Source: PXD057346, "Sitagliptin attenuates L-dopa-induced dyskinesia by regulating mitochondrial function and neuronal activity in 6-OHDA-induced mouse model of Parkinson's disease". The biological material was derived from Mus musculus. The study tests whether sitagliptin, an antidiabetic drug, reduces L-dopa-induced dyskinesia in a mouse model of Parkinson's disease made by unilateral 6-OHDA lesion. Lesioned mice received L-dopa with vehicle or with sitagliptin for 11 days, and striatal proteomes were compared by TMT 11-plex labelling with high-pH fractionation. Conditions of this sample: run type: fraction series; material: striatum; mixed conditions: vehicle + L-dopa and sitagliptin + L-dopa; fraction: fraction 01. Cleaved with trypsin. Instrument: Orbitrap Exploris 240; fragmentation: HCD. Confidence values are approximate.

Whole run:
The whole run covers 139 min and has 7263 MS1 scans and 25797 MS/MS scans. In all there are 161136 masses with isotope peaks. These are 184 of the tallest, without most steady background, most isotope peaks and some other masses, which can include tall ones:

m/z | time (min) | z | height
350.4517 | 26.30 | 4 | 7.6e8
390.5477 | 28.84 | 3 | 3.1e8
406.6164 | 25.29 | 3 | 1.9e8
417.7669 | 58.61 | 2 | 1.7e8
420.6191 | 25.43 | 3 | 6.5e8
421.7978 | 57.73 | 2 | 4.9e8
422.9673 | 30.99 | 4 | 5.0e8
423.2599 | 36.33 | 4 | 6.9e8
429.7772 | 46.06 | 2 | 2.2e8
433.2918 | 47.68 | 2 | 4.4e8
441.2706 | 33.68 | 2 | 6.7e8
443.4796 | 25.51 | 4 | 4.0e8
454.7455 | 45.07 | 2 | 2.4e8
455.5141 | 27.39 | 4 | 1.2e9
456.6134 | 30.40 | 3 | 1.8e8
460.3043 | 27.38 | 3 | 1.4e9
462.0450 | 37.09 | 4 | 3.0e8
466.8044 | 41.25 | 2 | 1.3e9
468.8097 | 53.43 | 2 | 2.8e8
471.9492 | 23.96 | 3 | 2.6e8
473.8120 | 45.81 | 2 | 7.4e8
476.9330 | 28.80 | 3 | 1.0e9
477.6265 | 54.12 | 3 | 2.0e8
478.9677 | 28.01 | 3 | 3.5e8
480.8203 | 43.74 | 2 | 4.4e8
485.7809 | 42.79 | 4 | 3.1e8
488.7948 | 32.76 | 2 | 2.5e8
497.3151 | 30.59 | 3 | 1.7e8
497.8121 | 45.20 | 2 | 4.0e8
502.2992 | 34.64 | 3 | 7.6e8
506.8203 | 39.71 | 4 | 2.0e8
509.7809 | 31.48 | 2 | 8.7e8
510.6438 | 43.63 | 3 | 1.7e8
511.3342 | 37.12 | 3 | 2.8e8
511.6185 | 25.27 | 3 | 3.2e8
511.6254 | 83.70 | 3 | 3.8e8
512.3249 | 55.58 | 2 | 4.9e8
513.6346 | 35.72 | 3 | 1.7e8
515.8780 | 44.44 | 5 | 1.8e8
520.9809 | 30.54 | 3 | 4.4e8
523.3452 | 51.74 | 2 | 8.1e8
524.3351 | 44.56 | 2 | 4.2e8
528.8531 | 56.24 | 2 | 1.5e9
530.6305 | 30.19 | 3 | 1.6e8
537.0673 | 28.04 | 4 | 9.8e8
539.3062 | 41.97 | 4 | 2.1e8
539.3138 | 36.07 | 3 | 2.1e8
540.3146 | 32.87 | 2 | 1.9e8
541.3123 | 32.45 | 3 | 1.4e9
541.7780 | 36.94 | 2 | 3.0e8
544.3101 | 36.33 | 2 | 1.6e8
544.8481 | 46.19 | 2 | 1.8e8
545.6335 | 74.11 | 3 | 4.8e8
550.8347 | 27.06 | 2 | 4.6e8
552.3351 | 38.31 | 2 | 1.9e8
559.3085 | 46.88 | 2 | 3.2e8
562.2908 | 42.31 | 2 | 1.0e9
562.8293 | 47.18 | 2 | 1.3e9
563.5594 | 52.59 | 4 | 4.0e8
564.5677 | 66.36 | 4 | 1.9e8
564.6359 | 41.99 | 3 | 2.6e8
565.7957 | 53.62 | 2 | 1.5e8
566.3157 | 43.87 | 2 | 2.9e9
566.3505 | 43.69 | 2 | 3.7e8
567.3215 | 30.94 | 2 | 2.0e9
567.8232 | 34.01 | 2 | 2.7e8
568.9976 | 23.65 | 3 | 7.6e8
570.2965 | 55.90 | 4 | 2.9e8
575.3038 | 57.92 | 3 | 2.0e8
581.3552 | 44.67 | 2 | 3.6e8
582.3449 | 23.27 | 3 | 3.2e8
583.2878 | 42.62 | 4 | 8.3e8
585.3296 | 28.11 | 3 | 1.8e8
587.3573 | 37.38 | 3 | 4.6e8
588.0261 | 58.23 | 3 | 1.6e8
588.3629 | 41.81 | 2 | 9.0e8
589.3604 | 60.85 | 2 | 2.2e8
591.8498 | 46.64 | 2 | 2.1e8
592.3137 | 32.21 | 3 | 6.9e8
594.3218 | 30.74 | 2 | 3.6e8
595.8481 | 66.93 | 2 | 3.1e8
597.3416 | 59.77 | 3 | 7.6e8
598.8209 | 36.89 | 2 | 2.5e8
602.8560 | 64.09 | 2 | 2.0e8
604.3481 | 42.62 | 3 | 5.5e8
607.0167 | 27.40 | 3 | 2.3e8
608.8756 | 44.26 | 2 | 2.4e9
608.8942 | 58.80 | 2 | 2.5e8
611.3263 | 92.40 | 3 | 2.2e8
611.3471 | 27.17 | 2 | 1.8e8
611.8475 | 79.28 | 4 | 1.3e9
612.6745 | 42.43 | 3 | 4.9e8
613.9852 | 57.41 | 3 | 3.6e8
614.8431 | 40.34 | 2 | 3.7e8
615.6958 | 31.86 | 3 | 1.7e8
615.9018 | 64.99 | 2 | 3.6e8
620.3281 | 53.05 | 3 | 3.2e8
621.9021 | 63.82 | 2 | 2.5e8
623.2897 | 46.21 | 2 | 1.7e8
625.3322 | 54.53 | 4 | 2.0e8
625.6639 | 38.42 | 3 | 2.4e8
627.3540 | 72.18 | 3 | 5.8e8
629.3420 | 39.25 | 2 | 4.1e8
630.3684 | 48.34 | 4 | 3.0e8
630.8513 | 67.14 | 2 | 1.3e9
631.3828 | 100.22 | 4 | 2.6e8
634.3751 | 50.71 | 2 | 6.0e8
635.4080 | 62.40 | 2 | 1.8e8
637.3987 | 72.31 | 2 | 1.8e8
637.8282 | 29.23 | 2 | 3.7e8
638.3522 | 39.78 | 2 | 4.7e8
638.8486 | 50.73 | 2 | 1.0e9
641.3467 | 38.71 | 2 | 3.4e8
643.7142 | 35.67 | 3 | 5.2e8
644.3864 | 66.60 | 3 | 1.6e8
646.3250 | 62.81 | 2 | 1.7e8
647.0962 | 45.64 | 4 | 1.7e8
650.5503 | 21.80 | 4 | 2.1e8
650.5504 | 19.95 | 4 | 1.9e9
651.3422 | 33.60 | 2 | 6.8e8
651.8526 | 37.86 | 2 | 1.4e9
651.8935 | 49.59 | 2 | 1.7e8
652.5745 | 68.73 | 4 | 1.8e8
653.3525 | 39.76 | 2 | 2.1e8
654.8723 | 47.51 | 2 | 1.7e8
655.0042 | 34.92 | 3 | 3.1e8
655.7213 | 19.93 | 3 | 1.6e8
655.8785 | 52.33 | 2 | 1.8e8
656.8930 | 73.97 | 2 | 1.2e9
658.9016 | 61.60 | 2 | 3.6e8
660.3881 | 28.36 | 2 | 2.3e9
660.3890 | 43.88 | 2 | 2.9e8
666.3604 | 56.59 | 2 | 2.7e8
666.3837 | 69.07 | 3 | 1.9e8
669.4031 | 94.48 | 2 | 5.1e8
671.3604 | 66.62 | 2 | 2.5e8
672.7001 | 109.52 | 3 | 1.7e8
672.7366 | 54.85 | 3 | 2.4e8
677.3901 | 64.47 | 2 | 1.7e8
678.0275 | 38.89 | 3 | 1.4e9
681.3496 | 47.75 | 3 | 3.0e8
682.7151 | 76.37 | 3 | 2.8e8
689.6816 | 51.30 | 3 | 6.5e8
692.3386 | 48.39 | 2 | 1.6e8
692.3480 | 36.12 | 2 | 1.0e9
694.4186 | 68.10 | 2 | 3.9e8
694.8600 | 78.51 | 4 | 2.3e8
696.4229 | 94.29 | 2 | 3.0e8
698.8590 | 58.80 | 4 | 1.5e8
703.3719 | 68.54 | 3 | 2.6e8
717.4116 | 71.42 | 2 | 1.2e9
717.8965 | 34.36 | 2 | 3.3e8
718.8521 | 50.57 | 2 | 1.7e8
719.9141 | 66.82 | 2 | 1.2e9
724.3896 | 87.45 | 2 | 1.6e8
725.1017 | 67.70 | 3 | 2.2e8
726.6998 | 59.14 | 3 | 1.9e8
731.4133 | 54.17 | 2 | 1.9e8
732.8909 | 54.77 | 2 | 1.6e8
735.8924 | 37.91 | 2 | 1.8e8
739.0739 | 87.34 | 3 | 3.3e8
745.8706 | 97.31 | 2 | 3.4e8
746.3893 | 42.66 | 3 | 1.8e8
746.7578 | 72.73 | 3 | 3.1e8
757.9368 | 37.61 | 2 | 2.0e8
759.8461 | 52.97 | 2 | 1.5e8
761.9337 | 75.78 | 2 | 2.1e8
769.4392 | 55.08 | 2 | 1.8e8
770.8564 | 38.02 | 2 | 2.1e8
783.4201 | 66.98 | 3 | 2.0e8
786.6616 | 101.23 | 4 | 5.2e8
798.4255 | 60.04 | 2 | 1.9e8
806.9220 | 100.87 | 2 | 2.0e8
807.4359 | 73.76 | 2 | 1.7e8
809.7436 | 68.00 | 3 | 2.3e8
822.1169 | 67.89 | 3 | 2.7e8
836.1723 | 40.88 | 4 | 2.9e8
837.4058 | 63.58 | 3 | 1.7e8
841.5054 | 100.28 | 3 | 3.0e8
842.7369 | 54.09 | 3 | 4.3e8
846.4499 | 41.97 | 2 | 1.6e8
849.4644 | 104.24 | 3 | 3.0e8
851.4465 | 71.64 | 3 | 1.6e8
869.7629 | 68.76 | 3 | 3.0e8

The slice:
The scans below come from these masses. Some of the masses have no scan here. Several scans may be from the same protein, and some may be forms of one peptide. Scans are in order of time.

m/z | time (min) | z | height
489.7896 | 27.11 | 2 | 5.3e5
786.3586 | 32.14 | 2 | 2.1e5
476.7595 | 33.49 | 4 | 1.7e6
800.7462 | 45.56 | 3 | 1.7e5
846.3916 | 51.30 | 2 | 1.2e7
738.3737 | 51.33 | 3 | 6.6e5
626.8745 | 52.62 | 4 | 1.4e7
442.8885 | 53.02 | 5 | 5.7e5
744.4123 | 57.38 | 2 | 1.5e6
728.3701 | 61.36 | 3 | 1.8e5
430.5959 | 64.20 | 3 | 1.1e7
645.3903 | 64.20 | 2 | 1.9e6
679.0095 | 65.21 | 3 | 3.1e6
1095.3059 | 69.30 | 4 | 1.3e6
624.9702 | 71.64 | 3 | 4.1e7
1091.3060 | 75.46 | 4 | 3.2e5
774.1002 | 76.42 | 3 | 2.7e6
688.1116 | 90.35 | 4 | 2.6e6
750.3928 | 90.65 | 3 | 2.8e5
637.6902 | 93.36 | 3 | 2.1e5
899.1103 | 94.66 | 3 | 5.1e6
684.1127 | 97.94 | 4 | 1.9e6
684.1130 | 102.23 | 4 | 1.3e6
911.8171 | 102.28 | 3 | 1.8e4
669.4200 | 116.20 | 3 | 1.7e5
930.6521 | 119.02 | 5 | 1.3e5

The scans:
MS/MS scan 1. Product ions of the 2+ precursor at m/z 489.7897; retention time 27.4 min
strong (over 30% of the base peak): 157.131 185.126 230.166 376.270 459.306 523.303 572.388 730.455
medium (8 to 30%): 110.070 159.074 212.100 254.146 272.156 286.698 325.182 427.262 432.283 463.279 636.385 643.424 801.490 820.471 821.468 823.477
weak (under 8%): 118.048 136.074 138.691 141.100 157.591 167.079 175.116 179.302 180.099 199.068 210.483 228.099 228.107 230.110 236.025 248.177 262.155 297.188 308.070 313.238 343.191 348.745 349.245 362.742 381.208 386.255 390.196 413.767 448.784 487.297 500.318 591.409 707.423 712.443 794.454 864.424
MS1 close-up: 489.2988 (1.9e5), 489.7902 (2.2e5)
Peak assignments: y1 = 376.270; y2 = 523.303; y3 = 636.385; y4 = 707.423; y5 = 794.454; b2 = 185.126; b3 = 272.156; b4 = 343.191; y2-CH4SO = 459.306; y3-CH4SO = 572.388; y4-CH4SO = 643.424; y5-CH4SO = 730.455; y6-CH4SO = 801.490; b3-H2O = 254.146; b4-H2O = 325.182; a2 = 157.131; internal ASA-H2O = 212.100; internal ASA = 230.110; whole tag = 230.166
Putative peptide: IASAIM(ox)K(tmt) (0.99)
Protein: Fumarate hydratase, mitochondrial (Fh, P97807)

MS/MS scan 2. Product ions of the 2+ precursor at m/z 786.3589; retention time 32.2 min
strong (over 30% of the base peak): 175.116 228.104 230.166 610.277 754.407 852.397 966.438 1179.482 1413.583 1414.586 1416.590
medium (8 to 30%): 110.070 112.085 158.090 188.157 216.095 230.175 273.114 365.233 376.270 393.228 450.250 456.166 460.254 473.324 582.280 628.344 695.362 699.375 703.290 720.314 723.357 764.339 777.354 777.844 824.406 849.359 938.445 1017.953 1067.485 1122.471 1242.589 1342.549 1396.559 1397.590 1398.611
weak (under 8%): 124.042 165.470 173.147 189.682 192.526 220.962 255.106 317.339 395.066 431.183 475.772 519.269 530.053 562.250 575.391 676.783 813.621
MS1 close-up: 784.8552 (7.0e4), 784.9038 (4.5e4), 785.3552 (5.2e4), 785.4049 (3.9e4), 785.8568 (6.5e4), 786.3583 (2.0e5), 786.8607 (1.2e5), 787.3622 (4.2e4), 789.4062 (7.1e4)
Peak assignments: y1 = 175.116; y7 = 720.314; y8 = 849.359; y10 = 1122.471; y11 = 1179.482; b1 = 393.228; b2 = 450.250; b3 = 610.277; b4 = 723.357; b5 = 852.397; b6 = 966.438; b7 = 1067.485; b11 = 1397.590; y1-NH3 = 158.090; y2-NH3 = 273.114; y4-NH3 = 431.183; y7-NH3 = 703.290; a1 = 365.233; a3 = 582.280; a4 = 695.362; a5 = 824.406; a6 = 938.445; parent-H2O(2+) = 777.354; parent-NH3(2+) = 777.844; internal GTG = 216.095; immonium R-NH3 = 112.085; whole tag = 230.166
Putative peptide: (tmt)-YGC(cam)IENTGTGDR (0.99)
Protein: Extracellular matrix organizing protein FRAS1 (Fras1, Q80T14)

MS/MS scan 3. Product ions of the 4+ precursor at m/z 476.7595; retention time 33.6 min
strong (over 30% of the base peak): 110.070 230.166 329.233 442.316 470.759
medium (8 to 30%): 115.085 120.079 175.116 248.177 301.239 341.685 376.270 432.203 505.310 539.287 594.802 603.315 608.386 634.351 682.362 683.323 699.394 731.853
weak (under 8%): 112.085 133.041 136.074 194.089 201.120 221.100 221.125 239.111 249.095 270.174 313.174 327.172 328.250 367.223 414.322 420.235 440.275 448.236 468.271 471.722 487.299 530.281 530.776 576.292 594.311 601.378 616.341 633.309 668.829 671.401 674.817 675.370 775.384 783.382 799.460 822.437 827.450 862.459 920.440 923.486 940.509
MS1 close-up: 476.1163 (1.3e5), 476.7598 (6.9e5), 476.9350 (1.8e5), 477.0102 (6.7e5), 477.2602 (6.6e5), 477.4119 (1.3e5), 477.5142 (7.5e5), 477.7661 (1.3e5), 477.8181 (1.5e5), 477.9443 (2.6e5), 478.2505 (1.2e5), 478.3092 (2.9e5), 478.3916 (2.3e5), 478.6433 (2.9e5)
Peak assignments: y1 = 175.116; y4(2+) = 420.235; y5 = 940.509; y5(2+) = 470.759; y6(2+) = 539.287; y7(2+) = 603.315; y8(2+) = 683.323; y9(2+) = 731.853; b1 = 329.233; b2 = 442.316; b4 = 699.394; b5 = 827.450; y3-NH3 = 675.370; y4-NH3 = 822.437; y5-NH3 = 923.486; y6-H2O(2+) = 530.281; y6-NH3(2+) = 530.776; y7-H2O(2+) = 594.311; y7-NH3(2+) = 594.802; y8-NH3(2+) = 674.817; a1 = 301.239; a2 = 414.322; a4 = 671.401; a5 = 799.460; internal HT-H2O = 221.100; internal HT = 239.111; immonium H = 110.070; immonium R-NH3 = 112.085; immonium F = 120.079; immonium C(cam) = 133.041; whole tag = 230.166
Putative peptide: (tmt)-VLPC(cam)QHTFC(cam)K(tmt)R (0.99)
Protein: E3 ubiquitin-protein ligase SH3RF1 (Sh3rf1, Q69ZI1)

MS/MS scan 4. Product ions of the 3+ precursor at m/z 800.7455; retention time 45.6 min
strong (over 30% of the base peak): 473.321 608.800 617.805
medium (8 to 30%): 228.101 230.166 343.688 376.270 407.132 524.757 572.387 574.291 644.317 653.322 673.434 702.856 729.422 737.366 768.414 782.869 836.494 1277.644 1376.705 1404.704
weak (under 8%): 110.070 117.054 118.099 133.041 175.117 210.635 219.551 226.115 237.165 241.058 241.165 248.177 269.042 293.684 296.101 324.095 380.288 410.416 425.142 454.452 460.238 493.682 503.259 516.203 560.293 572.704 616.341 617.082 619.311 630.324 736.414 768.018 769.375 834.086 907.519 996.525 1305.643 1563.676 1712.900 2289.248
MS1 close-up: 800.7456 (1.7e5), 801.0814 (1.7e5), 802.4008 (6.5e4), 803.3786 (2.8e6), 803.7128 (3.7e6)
Peak assignments: y1 = 376.270; y2 = 473.321; y2(2+) = 237.165; y3 = 572.387; y4 = 673.434; y5 = 836.494; y6 = 996.525; b4(2+) = 343.688; b8(2+) = 524.757; b9(2+) = 574.291; b10(2+) = 617.805; b11 = 1305.643; b11(2+) = 653.322; b12 = 1404.704; b12(2+) = 702.856; b13(2+) = 782.869; b10-H2O(2+) = 608.800; b11-H2O(2+) = 644.317; a11 = 1277.644; a12 = 1376.705; internal C(cam)Y-CO = 296.101; internal C(cam)Y = 324.095; internal C(cam)YT-H2O = 407.132; internal C(cam)YT = 425.142; immonium C(cam) = 133.041; whole tag = 230.166
Putative peptide: (tmt)-RQGDSSSTVSAVC(cam)YTVPK(tmt) (0.99)
Protein: Extracellular matrix organizing protein FRAS1 (Fras1, Q80T14)

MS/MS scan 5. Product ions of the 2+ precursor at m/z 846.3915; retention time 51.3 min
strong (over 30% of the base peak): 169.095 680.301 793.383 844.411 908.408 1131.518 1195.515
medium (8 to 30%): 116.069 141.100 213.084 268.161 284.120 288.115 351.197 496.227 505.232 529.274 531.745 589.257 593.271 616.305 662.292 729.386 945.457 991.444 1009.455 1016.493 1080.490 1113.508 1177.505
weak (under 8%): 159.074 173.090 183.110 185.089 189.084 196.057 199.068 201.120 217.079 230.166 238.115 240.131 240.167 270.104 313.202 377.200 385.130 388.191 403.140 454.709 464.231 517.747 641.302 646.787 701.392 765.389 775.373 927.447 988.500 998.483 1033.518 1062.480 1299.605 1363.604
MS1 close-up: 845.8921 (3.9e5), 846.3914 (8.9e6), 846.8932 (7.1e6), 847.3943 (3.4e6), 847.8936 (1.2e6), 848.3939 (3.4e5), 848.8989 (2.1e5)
Peak assignments: none
Putative peptide: unknown

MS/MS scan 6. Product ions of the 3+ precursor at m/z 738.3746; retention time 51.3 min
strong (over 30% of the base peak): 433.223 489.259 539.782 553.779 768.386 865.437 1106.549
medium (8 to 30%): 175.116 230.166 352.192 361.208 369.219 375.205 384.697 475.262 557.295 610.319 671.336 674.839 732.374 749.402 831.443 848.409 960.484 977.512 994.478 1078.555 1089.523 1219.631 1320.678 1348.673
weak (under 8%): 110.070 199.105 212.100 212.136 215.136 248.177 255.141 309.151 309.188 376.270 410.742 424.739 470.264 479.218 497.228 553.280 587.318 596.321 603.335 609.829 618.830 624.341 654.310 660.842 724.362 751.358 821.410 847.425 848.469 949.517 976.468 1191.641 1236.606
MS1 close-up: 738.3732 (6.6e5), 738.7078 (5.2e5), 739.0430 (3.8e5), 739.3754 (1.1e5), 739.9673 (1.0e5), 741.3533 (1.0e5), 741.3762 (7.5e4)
Peak assignments: y1 = 175.116; y3 = 369.219; y4 = 470.264; y5 = 557.295; y6 = 671.336; y7 = 768.386; y7(2+) = 384.697; y8 = 865.437; y8(2+) = 433.223; y9 = 994.478; y11 = 1236.606; b4 = 749.402; b4(2+) = 375.205; b5 = 848.469; b5(2+) = 424.739; b6 = 977.512; b6(2+) = 489.259; b7 = 1106.549; b7(2+) = 553.779; b8 = 1219.631; b8(2+) = 610.319; b9 = 1348.673; b9(2+) = 674.839; y2-NH3 = 255.141; y3-NH3 = 352.192; y6-NH3 = 654.310; y7-NH3 = 751.358; y8-H2O = 847.425; y8-NH3 = 848.409; y9-H2O = 976.468; b3-NH3 = 603.335; b5-NH3 = 831.443; b6-NH3 = 960.484; b7-NH3 = 1089.523; a6 = 949.517; a7 = 1078.555; a8 = 1191.641; a9 = 1320.678; parent-H2O(3+) = 732.374; internal TP = 199.105; internal PN = 212.100; internal PPN = 309.151; internal PPNST = 497.228; whole tag = 230.166
Putative peptide: (tmt)-RSFEVEEIEPPNSTPPR (0.99)
Protein: Septin-9 (Septin9, Q80UG5)

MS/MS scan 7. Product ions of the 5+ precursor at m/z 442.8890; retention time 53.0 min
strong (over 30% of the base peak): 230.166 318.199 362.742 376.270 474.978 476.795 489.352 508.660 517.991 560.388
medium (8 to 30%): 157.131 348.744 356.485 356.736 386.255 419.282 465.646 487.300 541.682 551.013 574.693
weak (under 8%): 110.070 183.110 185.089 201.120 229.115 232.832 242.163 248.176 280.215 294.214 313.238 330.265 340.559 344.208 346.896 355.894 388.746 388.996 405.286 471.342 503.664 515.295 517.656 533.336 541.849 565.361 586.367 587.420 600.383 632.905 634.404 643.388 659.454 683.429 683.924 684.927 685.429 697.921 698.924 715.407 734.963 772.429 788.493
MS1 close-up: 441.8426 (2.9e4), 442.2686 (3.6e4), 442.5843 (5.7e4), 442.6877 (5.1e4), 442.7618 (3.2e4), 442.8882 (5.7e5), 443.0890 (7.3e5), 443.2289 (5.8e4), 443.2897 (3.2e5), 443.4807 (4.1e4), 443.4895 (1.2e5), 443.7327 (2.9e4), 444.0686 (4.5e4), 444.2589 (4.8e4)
Peak assignments: y1 = 376.270; y2 = 489.352; y3 = 560.388; y4 = 659.454; y5 = 788.493; b1 = 587.420; b1(2+) = 294.214; b2(2+) = 362.742; b2(3+) = 242.163; b3(2+) = 419.282; b4(2+) = 476.795; b4(3+) = 318.199; b5(2+) = 533.336; b5(3+) = 355.894; b6(3+) = 474.978; b7(3+) = 517.991; b8(3+) = 551.013; b9(3+) = 574.693; y2-H2O = 471.342; y9-H2O(2+) = 734.963; internal LD-CO = 201.120; internal LD = 229.115; internal K(tmt)E = 487.300; internal DLK(tmt) = 586.367; internal LK(tmt)E = 600.383; internal DLK(tmt)E = 715.407; immonium H = 110.070; whole tag = 230.166
Putative peptide: (tmt)-K(tmt)HLDLK(tmt)EVALK(tmt) (0.99)
Protein: Atlastin-2 (Atl2, Q6PA06)

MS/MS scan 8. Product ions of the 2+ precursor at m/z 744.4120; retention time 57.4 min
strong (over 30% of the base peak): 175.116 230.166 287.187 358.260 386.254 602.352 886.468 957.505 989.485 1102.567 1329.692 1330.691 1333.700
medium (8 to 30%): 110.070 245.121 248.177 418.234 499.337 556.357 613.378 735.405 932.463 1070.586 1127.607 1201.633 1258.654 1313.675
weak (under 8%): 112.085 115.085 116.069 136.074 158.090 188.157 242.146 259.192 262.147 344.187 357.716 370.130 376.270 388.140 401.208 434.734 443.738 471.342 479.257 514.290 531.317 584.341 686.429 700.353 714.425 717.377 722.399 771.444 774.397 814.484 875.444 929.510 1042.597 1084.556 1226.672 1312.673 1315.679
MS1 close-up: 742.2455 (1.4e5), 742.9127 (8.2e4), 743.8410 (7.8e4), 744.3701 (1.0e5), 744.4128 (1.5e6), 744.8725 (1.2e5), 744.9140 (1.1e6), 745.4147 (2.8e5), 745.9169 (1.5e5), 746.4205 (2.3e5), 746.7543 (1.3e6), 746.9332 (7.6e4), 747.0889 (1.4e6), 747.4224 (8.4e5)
Peak assignments: y1 = 175.116; y2 = 262.147; y4 = 418.234; y5 = 531.317; y6 = 602.352; y7 = 717.377; y8 = 774.397; y9 = 875.444; y10 = 932.463; y11 = 989.485; y12 = 1102.567; y13 = 1201.633; b1 = 287.187; b2 = 386.254; b3 = 499.337; b4 = 556.357; b5 = 613.378; b6 = 714.425; b7 = 771.444; b8 = 886.468; b9 = 957.505; b10 = 1070.586; b11 = 1127.607; b12 = 1226.672; y1-NH3 = 158.090; y2-NH3 = 245.121; y3-NH3 = 344.187; y4-NH3 = 401.208; y5-NH3 = 514.290; y6-H2O = 584.341; y7-NH3 = 700.353; y12-H2O = 1084.556; a1 = 259.192; a2 = 358.260; a3 = 471.342; a6 = 686.429; a9 = 929.510; a10 = 1042.597; parent-H2O(2+) = 735.405; internal ALG = 242.146; immonium R-NH3 = 112.085; whole tag = 230.166
Putative peptide: (tmt)-GVLGGTGDALGVSR (0.99)
Protein: Peroxisomal ATPase PEX6 (Pex6, Q99LC9)

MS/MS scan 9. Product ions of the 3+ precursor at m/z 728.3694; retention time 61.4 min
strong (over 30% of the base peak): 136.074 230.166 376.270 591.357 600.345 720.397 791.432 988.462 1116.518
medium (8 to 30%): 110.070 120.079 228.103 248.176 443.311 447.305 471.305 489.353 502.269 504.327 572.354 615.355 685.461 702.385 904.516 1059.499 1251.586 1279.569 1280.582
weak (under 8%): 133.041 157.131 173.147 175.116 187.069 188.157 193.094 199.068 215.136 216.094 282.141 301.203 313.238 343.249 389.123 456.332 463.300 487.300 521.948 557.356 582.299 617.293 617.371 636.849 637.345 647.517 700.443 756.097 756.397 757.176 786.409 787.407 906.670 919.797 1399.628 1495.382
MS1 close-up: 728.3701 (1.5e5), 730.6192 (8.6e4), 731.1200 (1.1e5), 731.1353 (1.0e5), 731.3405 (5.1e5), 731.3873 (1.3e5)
Peak assignments: y1 = 376.270; y2 = 504.327; y3 = 591.357; y4 = 720.397; y5 = 791.432; y6 = 904.516; b1 = 301.203; b3 = 471.305; b4 = 600.345; b6 = 786.409; b8 = 988.462; b9 = 1059.499; b10 = 1116.518; b11 = 1279.569; y2-NH3 = 487.300; y4-H2O = 702.385; a3 = 443.311; a4 = 572.354; a11 = 1251.586; internal Q(deam)G = 187.069; internal SQ = 216.094; internal Q(deam)GSD = 389.123; immonium Y = 136.074; whole tag = 230.166; b11 13C = 1280.582
Putative peptide: (tmt)-AGLEQ(deam)GSDAGYLAESQK(tmt) (0.95)
Protein: Trifunctional enzyme subunit alpha, mitochondrial (Hadha, Q8BMS1)

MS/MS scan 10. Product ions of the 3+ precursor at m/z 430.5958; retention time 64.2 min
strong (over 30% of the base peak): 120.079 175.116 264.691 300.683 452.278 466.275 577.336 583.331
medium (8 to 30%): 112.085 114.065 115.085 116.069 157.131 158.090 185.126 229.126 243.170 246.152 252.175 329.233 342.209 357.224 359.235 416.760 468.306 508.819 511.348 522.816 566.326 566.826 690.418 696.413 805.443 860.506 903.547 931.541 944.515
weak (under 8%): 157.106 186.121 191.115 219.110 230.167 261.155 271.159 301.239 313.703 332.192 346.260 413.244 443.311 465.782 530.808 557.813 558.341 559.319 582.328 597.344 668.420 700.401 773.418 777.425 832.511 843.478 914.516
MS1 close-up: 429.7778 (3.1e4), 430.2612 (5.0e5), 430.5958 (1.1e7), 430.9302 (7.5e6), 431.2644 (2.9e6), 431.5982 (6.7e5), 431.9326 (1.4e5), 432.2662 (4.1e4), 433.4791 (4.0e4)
Peak assignments: y1 = 175.116; y2 = 246.152; y3 = 359.235; y5 = 577.336; y6 = 690.418; y7 = 805.443; b1 = 329.233; b2(2+) = 243.170; b3(2+) = 300.683; b4(2+) = 357.224; b5 = 860.506; b6 = 931.541; b6(2+) = 466.275; b7(2+) = 522.816; y1-H2O = 157.106; y1-NH3 = 158.090; y2-NH3 = 229.126; y3-NH3 = 342.209; y4-NH3 = 413.244; y8-NH3 = 944.515; b2-NH3 = 468.306; b3-NH3 = 583.331; b4-NH3 = 696.413; b5-NH3 = 843.478; b6-NH3 = 914.516; a1 = 301.239; a5 = 832.511; a6 = 903.547; internal AL-CO = 157.131; internal AL = 185.126; internal FA-CO = 191.115; internal FA = 219.110; internal LF = 261.155; internal LFA = 332.192; immonium R-NH3 = 112.085; immonium F = 120.079; whole tag = 230.167
Putative peptide: (tmt)-VRDLFALAR (0.99)
Protein: Mitochondrial inner membrane m-AAA protease component AFG3L2 (Afg3l2, Q8JZQ2)

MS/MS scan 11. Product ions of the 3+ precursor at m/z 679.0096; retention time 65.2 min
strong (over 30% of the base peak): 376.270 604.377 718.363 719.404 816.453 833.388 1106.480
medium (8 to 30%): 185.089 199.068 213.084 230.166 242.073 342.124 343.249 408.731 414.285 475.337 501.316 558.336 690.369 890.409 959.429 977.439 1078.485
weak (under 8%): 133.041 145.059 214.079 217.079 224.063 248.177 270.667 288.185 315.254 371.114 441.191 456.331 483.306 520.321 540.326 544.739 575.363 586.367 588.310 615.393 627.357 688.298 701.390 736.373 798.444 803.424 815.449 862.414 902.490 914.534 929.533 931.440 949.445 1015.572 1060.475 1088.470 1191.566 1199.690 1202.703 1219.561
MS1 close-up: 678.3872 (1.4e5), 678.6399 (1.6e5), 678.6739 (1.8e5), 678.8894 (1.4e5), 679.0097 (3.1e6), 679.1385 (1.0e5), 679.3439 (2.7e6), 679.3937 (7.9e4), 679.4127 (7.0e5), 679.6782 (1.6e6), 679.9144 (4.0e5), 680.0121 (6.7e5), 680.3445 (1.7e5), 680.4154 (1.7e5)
Peak assignments: y1 = 376.270; y2 = 475.337; y3 = 604.377; y4 = 719.404; y5 = 816.453; y5(2+) = 408.731; y6 = 929.533; b1 = 343.249; b2 = 414.285; b3 = 501.316; b4 = 558.336; b5 = 718.363; b6 = 833.388; b7 = 890.409; b8 = 977.439; b9 = 1106.480; b10 = 1219.561; y3-H2O = 586.367; y4-H2O = 701.390; y5-H2O = 798.444; b3-H2O = 483.306; b4-H2O = 540.326; b8-H2O = 959.429; b9-H2O = 1088.470; a1 = 315.254; a5 = 690.369; a7 = 862.414; a8 = 949.445; a9 = 1078.485; a10 = 1191.566; internal SG = 145.059; internal PD-CO = 185.089; internal SE-H2O = 199.068; internal PD = 213.084; internal SE = 217.079; internal PDE = 342.124; internal PDEV = 441.191; immonium C(cam) = 133.041; whole tag = 230.166
Putative peptide: (tmt)-LASGC(cam)DGSEIPDEVK(tmt) (0.99)
Protein: STE20/SPS1-related proline-alanine-rich protein kinase (Stk39, Q9Z1W9)

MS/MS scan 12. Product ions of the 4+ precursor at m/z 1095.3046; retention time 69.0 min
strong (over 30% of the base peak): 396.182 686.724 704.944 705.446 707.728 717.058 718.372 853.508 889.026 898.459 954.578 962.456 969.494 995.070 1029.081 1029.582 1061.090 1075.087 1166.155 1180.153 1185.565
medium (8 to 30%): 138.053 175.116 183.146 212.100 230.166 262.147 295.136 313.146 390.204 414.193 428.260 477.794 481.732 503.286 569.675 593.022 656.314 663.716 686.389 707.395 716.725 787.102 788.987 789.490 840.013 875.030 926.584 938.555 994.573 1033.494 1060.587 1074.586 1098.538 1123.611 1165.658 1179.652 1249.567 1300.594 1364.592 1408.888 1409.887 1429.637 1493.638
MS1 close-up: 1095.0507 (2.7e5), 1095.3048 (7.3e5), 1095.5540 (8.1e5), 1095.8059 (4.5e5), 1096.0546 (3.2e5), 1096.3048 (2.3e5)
Peak assignments: y1 = 175.116; y2 = 262.147; y3 = 390.204; y4 = 503.286; y6 = 718.372; y8 = 962.456; y8(2+) = 481.732; y9 = 1033.494; y11 = 1249.567; y12 = 1364.592; y13 = 1493.638; b5(2+) = 428.260; b6 = 954.578; b6(2+) = 477.794; b8 = 1408.888; b8(2+) = 704.944; b10(2+) = 788.987; b11(2+) = 853.508; b12(2+) = 889.026; b12(3+) = 593.022; b14(2+) = 994.573; b15(2+) = 1074.586; b15(3+) = 716.725; b17(2+) = 1179.652; y8-CH4SO = 898.459; y9-CH4SO = 969.494; y10-CH4SO = 1098.538; y11-CH4SO = 1185.565; y12-CH4SO = 1300.594; y13-CH4SO = 1429.637; a6 = 926.584; internal PSQ-H2O = 295.136; internal PSQ = 313.146; internal PSQT = 414.193; internal PSQTLE = 656.314; whole tag = 230.166; b8(2+) 13C = 705.446; b15(3+) 13C = 717.058; b10(2+) 13C = 789.490; b14(2+) 13C = 995.070; b15(2+) 13C = 1075.087; b17(2+) 13C = 1180.153; b8 13C = 1409.887
Putative peptide: (tmt)-RVEIQVPK(tmt)PAEAPNC(cam)PLPSQTLEN(deam)SEAPM(ox)SQLQSR as its M+1 isotope (0.55); alternatively (tmt)-RVEIQVPK(tmt)PAEAPN(deam)C(cam)PLPSQTLEN(deam)SEAPM(ox)SQLQSR (0.30); alternatively something unlisted (0.15)
A deamidated peptide is hard to tell from a heavier isotope of the unmodified one.
Protein: Septin-9 (Septin9, Q80UG5)

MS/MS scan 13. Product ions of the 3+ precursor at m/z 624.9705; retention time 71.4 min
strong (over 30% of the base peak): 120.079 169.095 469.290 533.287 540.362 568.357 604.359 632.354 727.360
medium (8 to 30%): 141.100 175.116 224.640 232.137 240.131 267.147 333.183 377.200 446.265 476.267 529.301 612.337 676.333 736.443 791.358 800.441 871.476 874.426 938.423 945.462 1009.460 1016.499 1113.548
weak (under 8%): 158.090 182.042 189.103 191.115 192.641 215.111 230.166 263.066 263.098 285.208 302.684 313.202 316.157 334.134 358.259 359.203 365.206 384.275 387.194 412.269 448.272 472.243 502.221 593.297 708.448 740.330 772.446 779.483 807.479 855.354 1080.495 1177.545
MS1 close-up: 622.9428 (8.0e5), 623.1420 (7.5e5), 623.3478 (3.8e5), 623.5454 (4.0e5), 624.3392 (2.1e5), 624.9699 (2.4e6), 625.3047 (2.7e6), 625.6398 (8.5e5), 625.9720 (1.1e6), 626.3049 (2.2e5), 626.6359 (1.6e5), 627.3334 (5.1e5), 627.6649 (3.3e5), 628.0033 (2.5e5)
Peak assignments: y1 = 175.116; y2 = 232.137; y3 = 333.183; y4 = 446.265; y6 = 740.330; y7 = 855.354; b1 = 377.200; b2 = 476.267; b3 = 533.287; b4 = 632.354; b6 = 800.441; b7 = 871.476; y1-NH3 = 158.090; y2-NH3 = 215.111; y3-NH3 = 316.157; b2-CH4SO = 412.269; b3-CH4SO = 469.290; b4-CH4SO = 568.357; b6-CH4SO = 736.443; b7-CH4SO = 807.479; a2 = 448.272; a4 = 604.359; a6 = 772.446; internal PAA = 240.131; internal AFD = 334.134; internal PAAF = 387.194; internal PAAFD = 502.221; immonium F = 120.079; whole tag = 230.166
Putative peptide: (tmt)-M(ox)VGVPAAFDM(diox)MLTGR (0.55); alternatively (tmt)-M(ox)VGVPAAFDMM(diox)LTGR (0.30)
The site of the modification is ambiguous.
Protein: Trifunctional enzyme subunit alpha, mitochondrial (Hadha, Q8BMS1)

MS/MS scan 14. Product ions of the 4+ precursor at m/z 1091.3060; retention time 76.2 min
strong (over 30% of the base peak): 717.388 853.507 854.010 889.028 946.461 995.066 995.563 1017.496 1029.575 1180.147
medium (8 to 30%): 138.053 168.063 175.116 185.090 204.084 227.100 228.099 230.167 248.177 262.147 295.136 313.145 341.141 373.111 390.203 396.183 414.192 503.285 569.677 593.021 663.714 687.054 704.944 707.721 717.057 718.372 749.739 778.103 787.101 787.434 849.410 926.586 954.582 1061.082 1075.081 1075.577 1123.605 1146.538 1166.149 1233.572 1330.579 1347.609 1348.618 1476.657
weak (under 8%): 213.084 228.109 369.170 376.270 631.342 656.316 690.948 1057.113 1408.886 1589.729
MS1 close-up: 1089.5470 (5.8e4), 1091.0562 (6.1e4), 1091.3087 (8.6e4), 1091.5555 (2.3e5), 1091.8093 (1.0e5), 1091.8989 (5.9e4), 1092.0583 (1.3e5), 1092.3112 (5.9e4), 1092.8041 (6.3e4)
Peak assignments: y1 = 175.116; y2 = 262.147; y3 = 390.203; y4 = 503.285; y5 = 631.342; y6 = 718.372; y7 = 849.410; y8 = 946.461; y9 = 1017.496; y10 = 1146.538; y11 = 1233.572; y12 = 1347.609; y13 = 1476.657; y14 = 1589.729; b6 = 954.582; b8 = 1408.886; b8(2+) = 704.944; b11(2+) = 853.507; b12(2+) = 889.028; b12(3+) = 593.021; b14(2+) = 995.066; b14(3+) = 663.714; b15(2+) = 1075.081; b15(3+) = 717.057; b16(2+) = 1123.605; b17(2+) = 1180.147; b17(3+) = 787.101; y12-NH3 = 1330.579; a6 = 926.586; internal PS = 185.090; internal PN(deam) = 213.084; internal PSQ-H2O = 295.136; internal PSQ = 313.145; internal PAEA = 369.170; internal PN(deam)C(cam) = 373.111; internal PSQT = 414.192; internal PSQTLE = 656.316; whole tag = 230.167; b15(3+) 13C = 717.388; b17(3+) 13C = 787.434; b11(2+) 13C = 854.010; b14(2+) 13C = 995.563; b15(2+) 13C = 1075.577; y12 13C = 1348.618
Putative peptide: (tmt)-RVEIQVPK(tmt)PAEAPN(deam)C(cam)PLPSQTLENSEAPMSQLQSR as its M+1 isotope (0.90)
Protein: Septin-9 (Septin9, Q80UG5)

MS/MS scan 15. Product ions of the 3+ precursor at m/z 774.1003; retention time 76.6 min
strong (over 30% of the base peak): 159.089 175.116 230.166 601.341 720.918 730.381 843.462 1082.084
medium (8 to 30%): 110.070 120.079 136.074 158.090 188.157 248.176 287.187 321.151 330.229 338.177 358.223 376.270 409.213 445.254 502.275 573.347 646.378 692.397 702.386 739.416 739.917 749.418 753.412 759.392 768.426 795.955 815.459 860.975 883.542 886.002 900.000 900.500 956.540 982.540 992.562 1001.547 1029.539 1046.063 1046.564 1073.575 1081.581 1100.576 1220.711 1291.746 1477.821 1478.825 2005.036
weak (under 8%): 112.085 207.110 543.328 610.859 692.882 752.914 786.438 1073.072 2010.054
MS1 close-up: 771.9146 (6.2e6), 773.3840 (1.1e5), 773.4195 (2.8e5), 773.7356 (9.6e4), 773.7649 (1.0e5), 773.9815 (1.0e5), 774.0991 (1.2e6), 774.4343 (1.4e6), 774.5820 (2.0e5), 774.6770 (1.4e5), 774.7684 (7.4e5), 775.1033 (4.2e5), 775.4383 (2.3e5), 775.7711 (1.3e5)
Peak assignments: y1 = 175.116; y2 = 338.177; y3 = 409.213; y6 = 692.397; y7 = 749.418; y9 = 1220.711; y9(2+) = 610.859; y10 = 1291.746; y10(2+) = 646.378; y11 = 1477.821; y11(2+) = 739.416; y12(2+) = 795.955; b1 = 287.187; b2 = 358.223; b3 = 445.254; b4 = 502.275; b5 = 601.341; b6 = 730.381; b7 = 843.462; b8 = 1029.539; b9 = 1100.576; b11(2+) = 786.438; b14(2+) = 900.000; b15(2+) = 956.540; y1-NH3 = 158.090; y2-NH3 = 321.151; a2 = 330.229; a5 = 573.347; a6 = 702.386; a8 = 1001.547; parent-NH3(3+) = 768.426; immonium R-NH3 = 112.085; immonium Y = 136.074; immonium W = 159.089; whole tag = 230.166; y11(2+) 13C = 739.917; b14(2+) 13C = 900.500; y11 13C = 1478.825
Putative peptide: (tmt)-GASGVELWANK(tmt)GGLIAYR (0.99)
Protein: Inositol polyphosphate 1-phosphatase (Inpp1, P49442)

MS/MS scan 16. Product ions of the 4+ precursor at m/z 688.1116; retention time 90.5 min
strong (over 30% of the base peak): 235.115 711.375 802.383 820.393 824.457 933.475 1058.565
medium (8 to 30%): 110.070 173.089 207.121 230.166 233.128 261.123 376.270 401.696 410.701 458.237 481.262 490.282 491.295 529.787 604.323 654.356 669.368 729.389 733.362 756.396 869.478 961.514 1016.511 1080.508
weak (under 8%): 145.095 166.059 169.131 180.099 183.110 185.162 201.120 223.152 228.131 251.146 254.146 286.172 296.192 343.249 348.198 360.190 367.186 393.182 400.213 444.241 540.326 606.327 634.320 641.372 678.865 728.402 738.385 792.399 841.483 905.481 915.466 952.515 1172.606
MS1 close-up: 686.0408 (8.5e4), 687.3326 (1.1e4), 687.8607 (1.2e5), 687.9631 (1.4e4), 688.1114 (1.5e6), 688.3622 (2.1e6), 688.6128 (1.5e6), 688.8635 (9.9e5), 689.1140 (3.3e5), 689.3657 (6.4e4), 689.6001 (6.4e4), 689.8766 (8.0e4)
Peak assignments: y1 = 376.270; y2 = 491.295; y3 = 654.356; y4 = 711.375; y5 = 824.457; y6 = 961.514; y6(2+) = 481.262; y7 = 1058.565; y7(2+) = 529.787; y8 = 1172.606; y10(2+) = 678.865; y11(2+) = 729.389; y14(3+) = 606.327; b1 = 343.249; b2 = 490.282; b3 = 604.323; b4 = 733.362; b5 = 820.393; b6 = 933.475; b7 = 1080.508; b3-CH4SO = 540.326; b4-CH4SO = 669.368; b5-CH4SO = 756.396; b5-H2O = 802.383; b6-CH4SO = 869.478; b6-H2O = 915.466; b7-CH4SO = 1016.511; a5 = 792.399; a6 = 905.481; internal TA-CO = 145.095; internal TA = 173.089; internal SL-H2O = 183.110; internal SL = 201.120; internal PH-CO = 207.121; internal HI-CO = 223.152; internal LN = 228.131; internal LM(ox)-CO = 233.128; internal PH = 235.115; internal HI = 251.146; internal LM(ox) = 261.123; internal TAL = 286.172; internal PHI = 348.198; internal M(ox)LV = 360.190; internal TALN = 400.213; immonium H = 110.070; whole tag = 230.166
Putative peptide: (tmt)-LM(ox)NESLM(ox)LVTALNPHIGYDK(tmt) (0.99)
Protein: Fumarate hydratase, mitochondrial (Fh, P97807)

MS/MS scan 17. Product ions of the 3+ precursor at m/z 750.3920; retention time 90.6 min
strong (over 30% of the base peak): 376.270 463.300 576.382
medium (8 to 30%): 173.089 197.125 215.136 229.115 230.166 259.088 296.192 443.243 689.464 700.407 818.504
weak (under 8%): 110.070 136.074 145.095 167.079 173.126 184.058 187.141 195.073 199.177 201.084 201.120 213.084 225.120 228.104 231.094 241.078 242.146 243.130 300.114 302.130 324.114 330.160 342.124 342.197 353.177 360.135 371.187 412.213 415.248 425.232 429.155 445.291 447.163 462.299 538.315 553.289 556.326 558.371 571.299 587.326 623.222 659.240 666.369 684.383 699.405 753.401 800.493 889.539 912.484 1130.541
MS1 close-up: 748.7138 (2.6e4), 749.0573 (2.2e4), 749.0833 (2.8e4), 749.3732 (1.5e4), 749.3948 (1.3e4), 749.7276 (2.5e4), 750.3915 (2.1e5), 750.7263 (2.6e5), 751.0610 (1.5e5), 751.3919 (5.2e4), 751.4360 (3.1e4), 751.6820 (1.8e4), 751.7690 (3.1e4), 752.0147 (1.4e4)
Peak assignments: y1 = 376.270; y2 = 463.300; y3 = 576.382; y4 = 689.464; y5 = 818.504; y6 = 889.539; b2 = 215.136; b4 = 443.243; b5 = 556.326; b6 = 684.383; b10 = 1130.541; y2-H2O = 445.291; y3-H2O = 558.371; y5-H2O = 800.493; b2-H2O = 197.125; b3-H2O = 296.192; b4-H2O = 425.232; b5-H2O = 538.315; b6-H2O = 666.369; b7-H2O = 753.401; a2 = 187.141; a4 = 415.248; internal TA-CO = 145.095; internal TA = 173.089; internal TV-CO = 173.126; internal AE = 201.084; internal TV = 201.120; internal TE-H2O = 213.084; internal EL-H2O = 225.120; internal VE = 229.115; internal TE = 231.094; internal EE-H2O = 241.078; internal LQ = 242.146; internal EL = 243.130; internal EE = 259.088; internal ETA = 302.130; internal TVE = 330.160; internal TEE-H2O = 342.124; internal VEL = 342.197; internal ELQ-H2O = 353.177; internal TEE = 360.135; internal ELQ = 371.187; internal STEE = 447.163; whole tag = 230.166
Putative peptide: ITVELQSTEEETAELLSK(tmt) (0.99)
Protein: Inositol polyphosphate 1-phosphatase (Inpp1, P49442)

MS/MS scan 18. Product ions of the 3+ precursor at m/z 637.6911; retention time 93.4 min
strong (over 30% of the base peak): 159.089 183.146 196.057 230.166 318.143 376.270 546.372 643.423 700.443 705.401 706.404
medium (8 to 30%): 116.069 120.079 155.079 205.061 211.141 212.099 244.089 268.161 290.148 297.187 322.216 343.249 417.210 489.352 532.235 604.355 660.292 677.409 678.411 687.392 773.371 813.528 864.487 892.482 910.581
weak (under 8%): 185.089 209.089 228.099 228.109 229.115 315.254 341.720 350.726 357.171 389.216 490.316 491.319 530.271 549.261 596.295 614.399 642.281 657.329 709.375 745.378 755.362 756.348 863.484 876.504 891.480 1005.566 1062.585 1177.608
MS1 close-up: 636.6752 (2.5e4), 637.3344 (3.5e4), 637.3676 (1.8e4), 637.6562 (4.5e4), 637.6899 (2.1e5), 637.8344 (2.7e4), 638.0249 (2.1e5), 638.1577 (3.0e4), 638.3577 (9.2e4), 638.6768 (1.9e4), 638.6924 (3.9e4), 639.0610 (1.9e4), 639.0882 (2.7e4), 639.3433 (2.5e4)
Peak assignments: y1 = 376.270; y2 = 489.352; y3 = 546.372; y4 = 643.423; y4(2+) = 322.216; y5 = 700.443; y5(2+) = 350.726; y6 = 813.528; y7 = 910.581; b2 = 205.061; b3 = 318.143; b4 = 417.210; b5 = 532.235; b6 = 660.292; b7 = 773.371; b6-CH4SO = 596.295; b6-H2O = 642.281; b7-CH4SO = 709.375; b7-H2O = 755.362; b7-NH3 = 756.348; a3 = 290.148; a4 = 389.216; a7 = 745.378; internal GP = 155.079; internal PL-CO = 183.146; internal PL = 211.141; internal GPG = 212.099; internal VE = 229.115; internal DQ = 244.089; internal PLG = 268.161; internal DQL = 357.171; whole tag = 230.166
Putative peptide: M(ox)GLVDQLVEPLGPGIK(tmt) (0.99)
Protein: Trifunctional enzyme subunit alpha, mitochondrial (Hadha, Q8BMS1)

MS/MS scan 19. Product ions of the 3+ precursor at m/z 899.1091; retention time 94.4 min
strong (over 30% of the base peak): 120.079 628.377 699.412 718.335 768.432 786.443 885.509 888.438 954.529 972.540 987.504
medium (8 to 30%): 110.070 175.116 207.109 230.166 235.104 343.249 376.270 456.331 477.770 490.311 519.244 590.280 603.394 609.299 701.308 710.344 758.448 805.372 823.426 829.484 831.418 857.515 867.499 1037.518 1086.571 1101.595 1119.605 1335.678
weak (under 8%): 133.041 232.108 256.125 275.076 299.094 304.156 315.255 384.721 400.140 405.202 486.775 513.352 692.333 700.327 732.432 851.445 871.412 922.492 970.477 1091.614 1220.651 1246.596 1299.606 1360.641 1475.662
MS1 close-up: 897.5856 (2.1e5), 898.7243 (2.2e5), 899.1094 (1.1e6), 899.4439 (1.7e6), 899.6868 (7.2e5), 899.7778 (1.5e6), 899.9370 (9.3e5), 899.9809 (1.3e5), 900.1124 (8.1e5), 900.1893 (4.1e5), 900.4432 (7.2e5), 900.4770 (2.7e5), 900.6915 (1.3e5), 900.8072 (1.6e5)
Peak assignments: y1 = 175.116; y2 = 304.156; y3 = 405.202; y4 = 519.244; y5 = 590.280; y6 = 718.335; y7 = 831.418; y8 = 888.438; y9 = 987.504; y10 = 1086.571; y11 = 1246.596; y12 = 1360.641; y13 = 1475.662; b1 = 343.249; b2 = 456.331; b3 = 513.352; b4 = 628.377; b5 = 699.412; b6 = 786.443; b7 = 885.509; b8 = 972.540; b9 = 1119.605; b10 = 1220.651; b11 = 1335.678; y6-H2O = 700.327; y6-NH3 = 701.308; y8-NH3 = 871.412; y9-NH3 = 970.477; b6-H2O = 768.432; b7-H2O = 867.499; b8-H2O = 954.529; b9-H2O = 1101.595; a1 = 315.255; a6 = 758.448; a7 = 857.515; a9 = 1091.614; internal SF-CO = 207.109; internal SF = 235.104; internal NC(cam) = 275.076; immonium F = 120.079; immonium C(cam) = 133.041; whole tag = 230.166
Putative peptide: (tmt)-LLGDASVSFTDNC(cam)VVGIQANTER (0.99)
Protein: Fumarate hydratase, mitochondrial (Fh, P97807)

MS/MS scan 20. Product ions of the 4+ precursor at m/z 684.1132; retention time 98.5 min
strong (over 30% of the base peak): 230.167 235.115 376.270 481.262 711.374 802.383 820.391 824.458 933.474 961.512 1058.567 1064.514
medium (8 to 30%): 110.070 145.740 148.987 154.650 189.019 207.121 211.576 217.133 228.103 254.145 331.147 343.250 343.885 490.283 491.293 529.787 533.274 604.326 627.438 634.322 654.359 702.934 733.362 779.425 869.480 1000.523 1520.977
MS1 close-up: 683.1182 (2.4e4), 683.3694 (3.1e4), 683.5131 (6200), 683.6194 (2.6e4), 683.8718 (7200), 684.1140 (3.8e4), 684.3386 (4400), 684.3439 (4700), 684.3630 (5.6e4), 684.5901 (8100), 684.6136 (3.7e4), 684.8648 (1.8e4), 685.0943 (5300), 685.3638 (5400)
Compared with scan 16, this peptide measures about 15.99 Da lighter. Shared peaks include scan 16's y2, y3, y4, y5, y6, y6(2+), y7 and y7(2+). Moved by the same mass: that scan's b7 to 1064.514.
Peak assignments: y1 = 376.270; y2 = 491.293; y3 = 654.359; y4 = 711.374; y5 = 824.458; y6 = 961.512; y6(2+) = 481.262; y7 = 1058.567; y7(2+) = 529.787; b1 = 343.250; b2 = 490.283; b3 = 604.326; b4 = 733.362; b5 = 820.391; b6 = 933.474; b7 = 1064.514; b5-H2O = 802.383; b6-CH4SO = 869.480; b7-CH4SO = 1000.523; internal PH-CO = 207.121; internal PH = 235.115; immonium H = 110.070; whole tag = 230.167
Putative peptide: (tmt)-LM(ox)NESLMLVTALNPHIGYDK(tmt) (0.99)
Protein: Fumarate hydratase, mitochondrial (Fh, P97807)

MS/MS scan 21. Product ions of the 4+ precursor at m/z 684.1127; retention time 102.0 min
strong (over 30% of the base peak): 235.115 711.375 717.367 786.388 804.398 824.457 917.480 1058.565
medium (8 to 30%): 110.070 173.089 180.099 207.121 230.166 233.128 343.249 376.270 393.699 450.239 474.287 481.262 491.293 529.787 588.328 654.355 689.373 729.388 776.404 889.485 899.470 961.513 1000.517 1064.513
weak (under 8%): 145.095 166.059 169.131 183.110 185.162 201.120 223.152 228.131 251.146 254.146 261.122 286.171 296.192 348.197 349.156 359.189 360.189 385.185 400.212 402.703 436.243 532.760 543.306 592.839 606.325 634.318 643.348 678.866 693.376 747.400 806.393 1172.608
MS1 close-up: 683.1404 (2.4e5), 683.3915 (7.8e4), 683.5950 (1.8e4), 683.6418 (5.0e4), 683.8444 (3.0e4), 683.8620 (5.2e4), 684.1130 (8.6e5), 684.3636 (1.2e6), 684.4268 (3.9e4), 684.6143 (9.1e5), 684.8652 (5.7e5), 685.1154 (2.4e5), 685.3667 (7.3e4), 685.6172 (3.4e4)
The same precursor as scan 20, but 4 min later. A modification may sit on another residue here, which would move the fragments between the two sites. Shared peaks include scan 20's y2, y3, y4, y5, y6, y6(2+), y7 and y7(2+).
Peak assignments: y1 = 376.270; y2 = 491.293; y3 = 654.355; y4 = 711.375; y5 = 824.457; y6 = 961.513; y6(2+) = 481.262; y7 = 1058.565; y7(2+) = 529.787; y8 = 1172.608; y9(2+) = 643.348; y10(2+) = 678.866; y11(2+) = 729.388; y14(3+) = 606.325; b1 = 343.249; b2 = 474.287; b3 = 588.328; b4 = 717.367; b5 = 804.398; b6 = 917.480; b7 = 1064.513; y16-NH3(2+) = 1000.517; b5-H2O = 786.388; b6-H2O = 899.470; a4 = 689.373; a5 = 776.404; a6 = 889.485; internal TA-CO = 145.095; internal TA = 173.089; internal SL-H2O = 183.110; internal SL = 201.120; internal PH-CO = 207.121; internal HI-CO = 223.152; internal LN = 228.131; internal LM(ox)-CO = 233.128; internal PH = 235.115; internal HI = 251.146; internal LM(ox) = 261.122; internal TAL = 286.171; internal PHI = 348.197; internal NPH = 349.156; internal M(ox)LV = 360.189; internal TALN = 400.212; immonium H = 110.070; whole tag = 230.166
Putative peptide: (tmt)-LMNESLM(ox)LVTALNPHIGYDK(tmt) (0.99)
Protein: Fumarate hydratase, mitochondrial (Fh, P97807)

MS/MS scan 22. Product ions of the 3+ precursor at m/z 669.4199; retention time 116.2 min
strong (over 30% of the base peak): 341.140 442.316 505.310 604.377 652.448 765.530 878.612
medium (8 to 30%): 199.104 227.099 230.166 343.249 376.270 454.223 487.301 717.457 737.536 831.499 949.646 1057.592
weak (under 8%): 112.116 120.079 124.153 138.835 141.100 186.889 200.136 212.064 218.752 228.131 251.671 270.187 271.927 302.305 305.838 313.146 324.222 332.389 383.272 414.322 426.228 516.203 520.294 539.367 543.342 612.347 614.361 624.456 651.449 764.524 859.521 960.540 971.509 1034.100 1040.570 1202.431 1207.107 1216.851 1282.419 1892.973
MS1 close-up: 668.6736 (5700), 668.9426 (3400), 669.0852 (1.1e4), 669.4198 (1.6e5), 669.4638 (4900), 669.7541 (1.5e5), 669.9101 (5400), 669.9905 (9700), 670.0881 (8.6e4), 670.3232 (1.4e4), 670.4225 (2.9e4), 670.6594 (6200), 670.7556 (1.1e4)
Peak assignments: y1 = 376.270; y2 = 505.310; y3 = 604.377; y4 = 717.457; y5 = 831.499; y6 = 960.540; y7 = 1057.592; b1 = 343.249; b2 = 442.316; b3 = 539.367; b4 = 652.448; b5 = 765.530; b6 = 878.612; b7 = 949.646; y2-H2O = 487.301; y7-NH3 = 1040.570; y7-H2O(2+) = 520.294; y9-H2O(2+) = 612.347; a2 = 414.322; a4 = 624.456; a5 = 737.536; internal PE-CO = 199.104; internal NL-CO = 200.136; internal PE = 227.099; internal NL = 228.131; internal PLL = 324.222; internal PEN = 341.140; internal PENL = 454.223; whole tag = 230.166
Putative peptide: (tmt)-LVPLLLAPENLVEK(tmt) (0.99)
Protein: Atlastin-2 (Atl2, Q6PA06)

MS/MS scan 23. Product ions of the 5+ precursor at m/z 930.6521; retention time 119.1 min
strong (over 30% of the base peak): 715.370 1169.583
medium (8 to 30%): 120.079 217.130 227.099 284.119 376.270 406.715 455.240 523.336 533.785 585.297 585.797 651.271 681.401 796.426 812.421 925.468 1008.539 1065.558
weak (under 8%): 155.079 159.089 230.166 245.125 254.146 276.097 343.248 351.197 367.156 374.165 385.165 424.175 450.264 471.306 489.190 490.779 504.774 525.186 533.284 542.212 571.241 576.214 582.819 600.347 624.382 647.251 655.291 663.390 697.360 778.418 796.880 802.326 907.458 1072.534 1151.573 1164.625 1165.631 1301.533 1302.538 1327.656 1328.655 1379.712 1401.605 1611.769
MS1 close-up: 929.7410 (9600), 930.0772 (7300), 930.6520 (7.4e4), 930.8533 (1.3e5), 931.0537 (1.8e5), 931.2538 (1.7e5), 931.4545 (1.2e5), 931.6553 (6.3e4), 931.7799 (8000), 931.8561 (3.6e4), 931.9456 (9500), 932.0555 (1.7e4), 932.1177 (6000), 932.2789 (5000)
Peak assignments: y1 = 376.270; y2 = 523.336; y3 = 624.382; y4 = 681.401; y5 = 796.426; y6 = 925.468; y7 = 1072.534; y8 = 1169.583; y8(2+) = 585.297; y10 = 1327.656; b1 = 343.248; b2 = 471.306; b3 = 600.347; b4 = 715.370; b5 = 812.421; b7 = 1008.539; b8 = 1065.558; b9 = 1164.625; b12 = 1379.712; y4-H2O = 663.390; y5-H2O = 778.418; y6-H2O = 907.458; y8-H2O = 1151.573; y13-H2O(2+) = 796.880; b4-H2O = 697.360; internal GP = 155.079; internal PF-CO = 217.130; internal PE = 227.099; internal PF = 245.125; internal PVG = 254.146; internal M(ox)Q = 276.097; internal GPE = 284.119; internal PPVG = 351.197; internal PFE = 374.165; internal APSE = 385.165; internal PPVGV = 450.264; internal PFED = 489.190; internal PSENN = 542.212; internal M(ox)QWN = 576.214; internal PSENNI = 655.291; immonium F = 120.079; immonium W = 159.089; whole tag = 230.166; y8(2+) 13C = 585.797; b9 13C = 1165.631; y10 13C = 1328.655
Putative peptide: (tmt)-LQEDPPVGVSGAPSENNIM(ox)QWNAVIFGPEGTPFEDGTFK(tmt) (0.90)
Protein: Ubiquitin-conjugating enzyme E2 B (Ube2b, P63147)

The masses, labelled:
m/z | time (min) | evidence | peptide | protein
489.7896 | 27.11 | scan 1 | IASAIM(ox)K(tmt) | Fh
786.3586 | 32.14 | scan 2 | (tmt)-YGC(cam)IENTGTGDR | Fras1
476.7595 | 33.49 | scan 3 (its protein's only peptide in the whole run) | (tmt)-VLPC(cam)QHTFC(cam)K(tmt)R | Sh3rf1 (rests on one peptide)
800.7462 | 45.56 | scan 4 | (tmt)-RQGDSSSTVSAVC(cam)YTVPK(tmt) | Fras1
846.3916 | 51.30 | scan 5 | unassigned | -
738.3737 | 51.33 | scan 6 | (tmt)-RSFEVEEIEPPNSTPPR | Septin9
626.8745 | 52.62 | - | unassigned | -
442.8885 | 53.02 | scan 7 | (tmt)-K(tmt)HLDLK(tmt)EVALK(tmt) | Atl2
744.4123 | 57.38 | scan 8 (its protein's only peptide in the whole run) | (tmt)-GVLGGTGDALGVSR | Pex6 (rests on one peptide)
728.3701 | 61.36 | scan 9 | (tmt)-AGLEQ(deam)GSDAGYLAESQK(tmt) | Hadha
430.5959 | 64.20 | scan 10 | (tmt)-VRDLFALAR | Afg3l2
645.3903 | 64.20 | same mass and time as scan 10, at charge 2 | (tmt)-VRDLFALAR | Afg3l2
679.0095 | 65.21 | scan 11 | (tmt)-LASGC(cam)DGSEIPDEVK(tmt) | Stk39
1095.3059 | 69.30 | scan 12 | (tmt)-RVEIQVPK(tmt)PAEAPNC(cam)PLPSQTLEN(deam)SEAPM(ox)SQLQSR as its M+1 isotope (uncertain) | Septin9
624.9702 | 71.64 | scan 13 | (tmt)-M(ox)VGVPAAFDM(diox)MLTGR (site uncertain) | Hadha
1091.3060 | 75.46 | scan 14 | (tmt)-RVEIQVPK(tmt)PAEAPN(deam)C(cam)PLPSQTLENSEAPMSQLQSR as its M+1 isotope | Septin9
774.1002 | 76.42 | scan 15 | (tmt)-GASGVELWANK(tmt)GGLIAYR | Inpp1
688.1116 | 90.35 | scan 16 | (tmt)-LM(ox)NESLM(ox)LVTALNPHIGYDK(tmt) | Fh
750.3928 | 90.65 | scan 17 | ITVELQSTEEETAELLSK(tmt) | Inpp1
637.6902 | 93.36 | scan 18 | M(ox)GLVDQLVEPLGPGIK(tmt) | Hadha
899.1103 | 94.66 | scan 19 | (tmt)-LLGDASVSFTDNC(cam)VVGIQANTER | Fh
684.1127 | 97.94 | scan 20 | (tmt)-LM(ox)NESLMLVTALNPHIGYDK(tmt) | Fh
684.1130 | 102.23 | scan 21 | (tmt)-LMNESLM(ox)LVTALNPHIGYDK(tmt) | Fh
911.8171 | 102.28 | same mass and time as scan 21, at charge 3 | (tmt)-LMNESLM(ox)LVTALNPHIGYDK(tmt) | Fh
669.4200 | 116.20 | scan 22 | (tmt)-LVPLLLAPENLVEK(tmt) | Atl2
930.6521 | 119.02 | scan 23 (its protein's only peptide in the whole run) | (tmt)-LQEDPPVGVSGAPSENNIM(ox)QWNAVIFGPEGTPFEDGTFK(tmt) | Ube2b (rests on one peptide)

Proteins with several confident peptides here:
- Scans 1, 16, 19, 20 and 21: 3 peptides of Fumarate hydratase, mitochondrial (Fh, P97807). These scans cover residues 113-119, 419-441 and 445-464 of its 507 residues.
- Scans 2 and 4: 2 peptides of Extracellular matrix organizing protein FRAS1 (Fras1, Q80T14). These scans cover residues 1882-1893 and 2696-2713 of its 4010 residues.
- Scans 6, 12 and 14: 2 peptides of Septin-9 (Septin9, Q80UG5). These scans cover residues 29-45 and 188-222 of its 583 residues.
- Scans 7 and 22: 2 peptides of Atlastin-2 (Atl2, Q6PA06). These scans cover residues 327-340 and 417-427 of its 583 residues.
- Scans 9, 13 and 18: 3 peptides of Trifunctional enzyme subunit alpha, mitochondrial (Hadha, Q8BMS1). These scans cover residues 191-205, 215-230 and 310-326 of its 763 residues.
- Scans 15 and 17: 2 peptides of Inositol polyphosphate 1-phosphatase (Inpp1, P49442). These scans cover residues 92-109 and 356-373 of its 396 residues.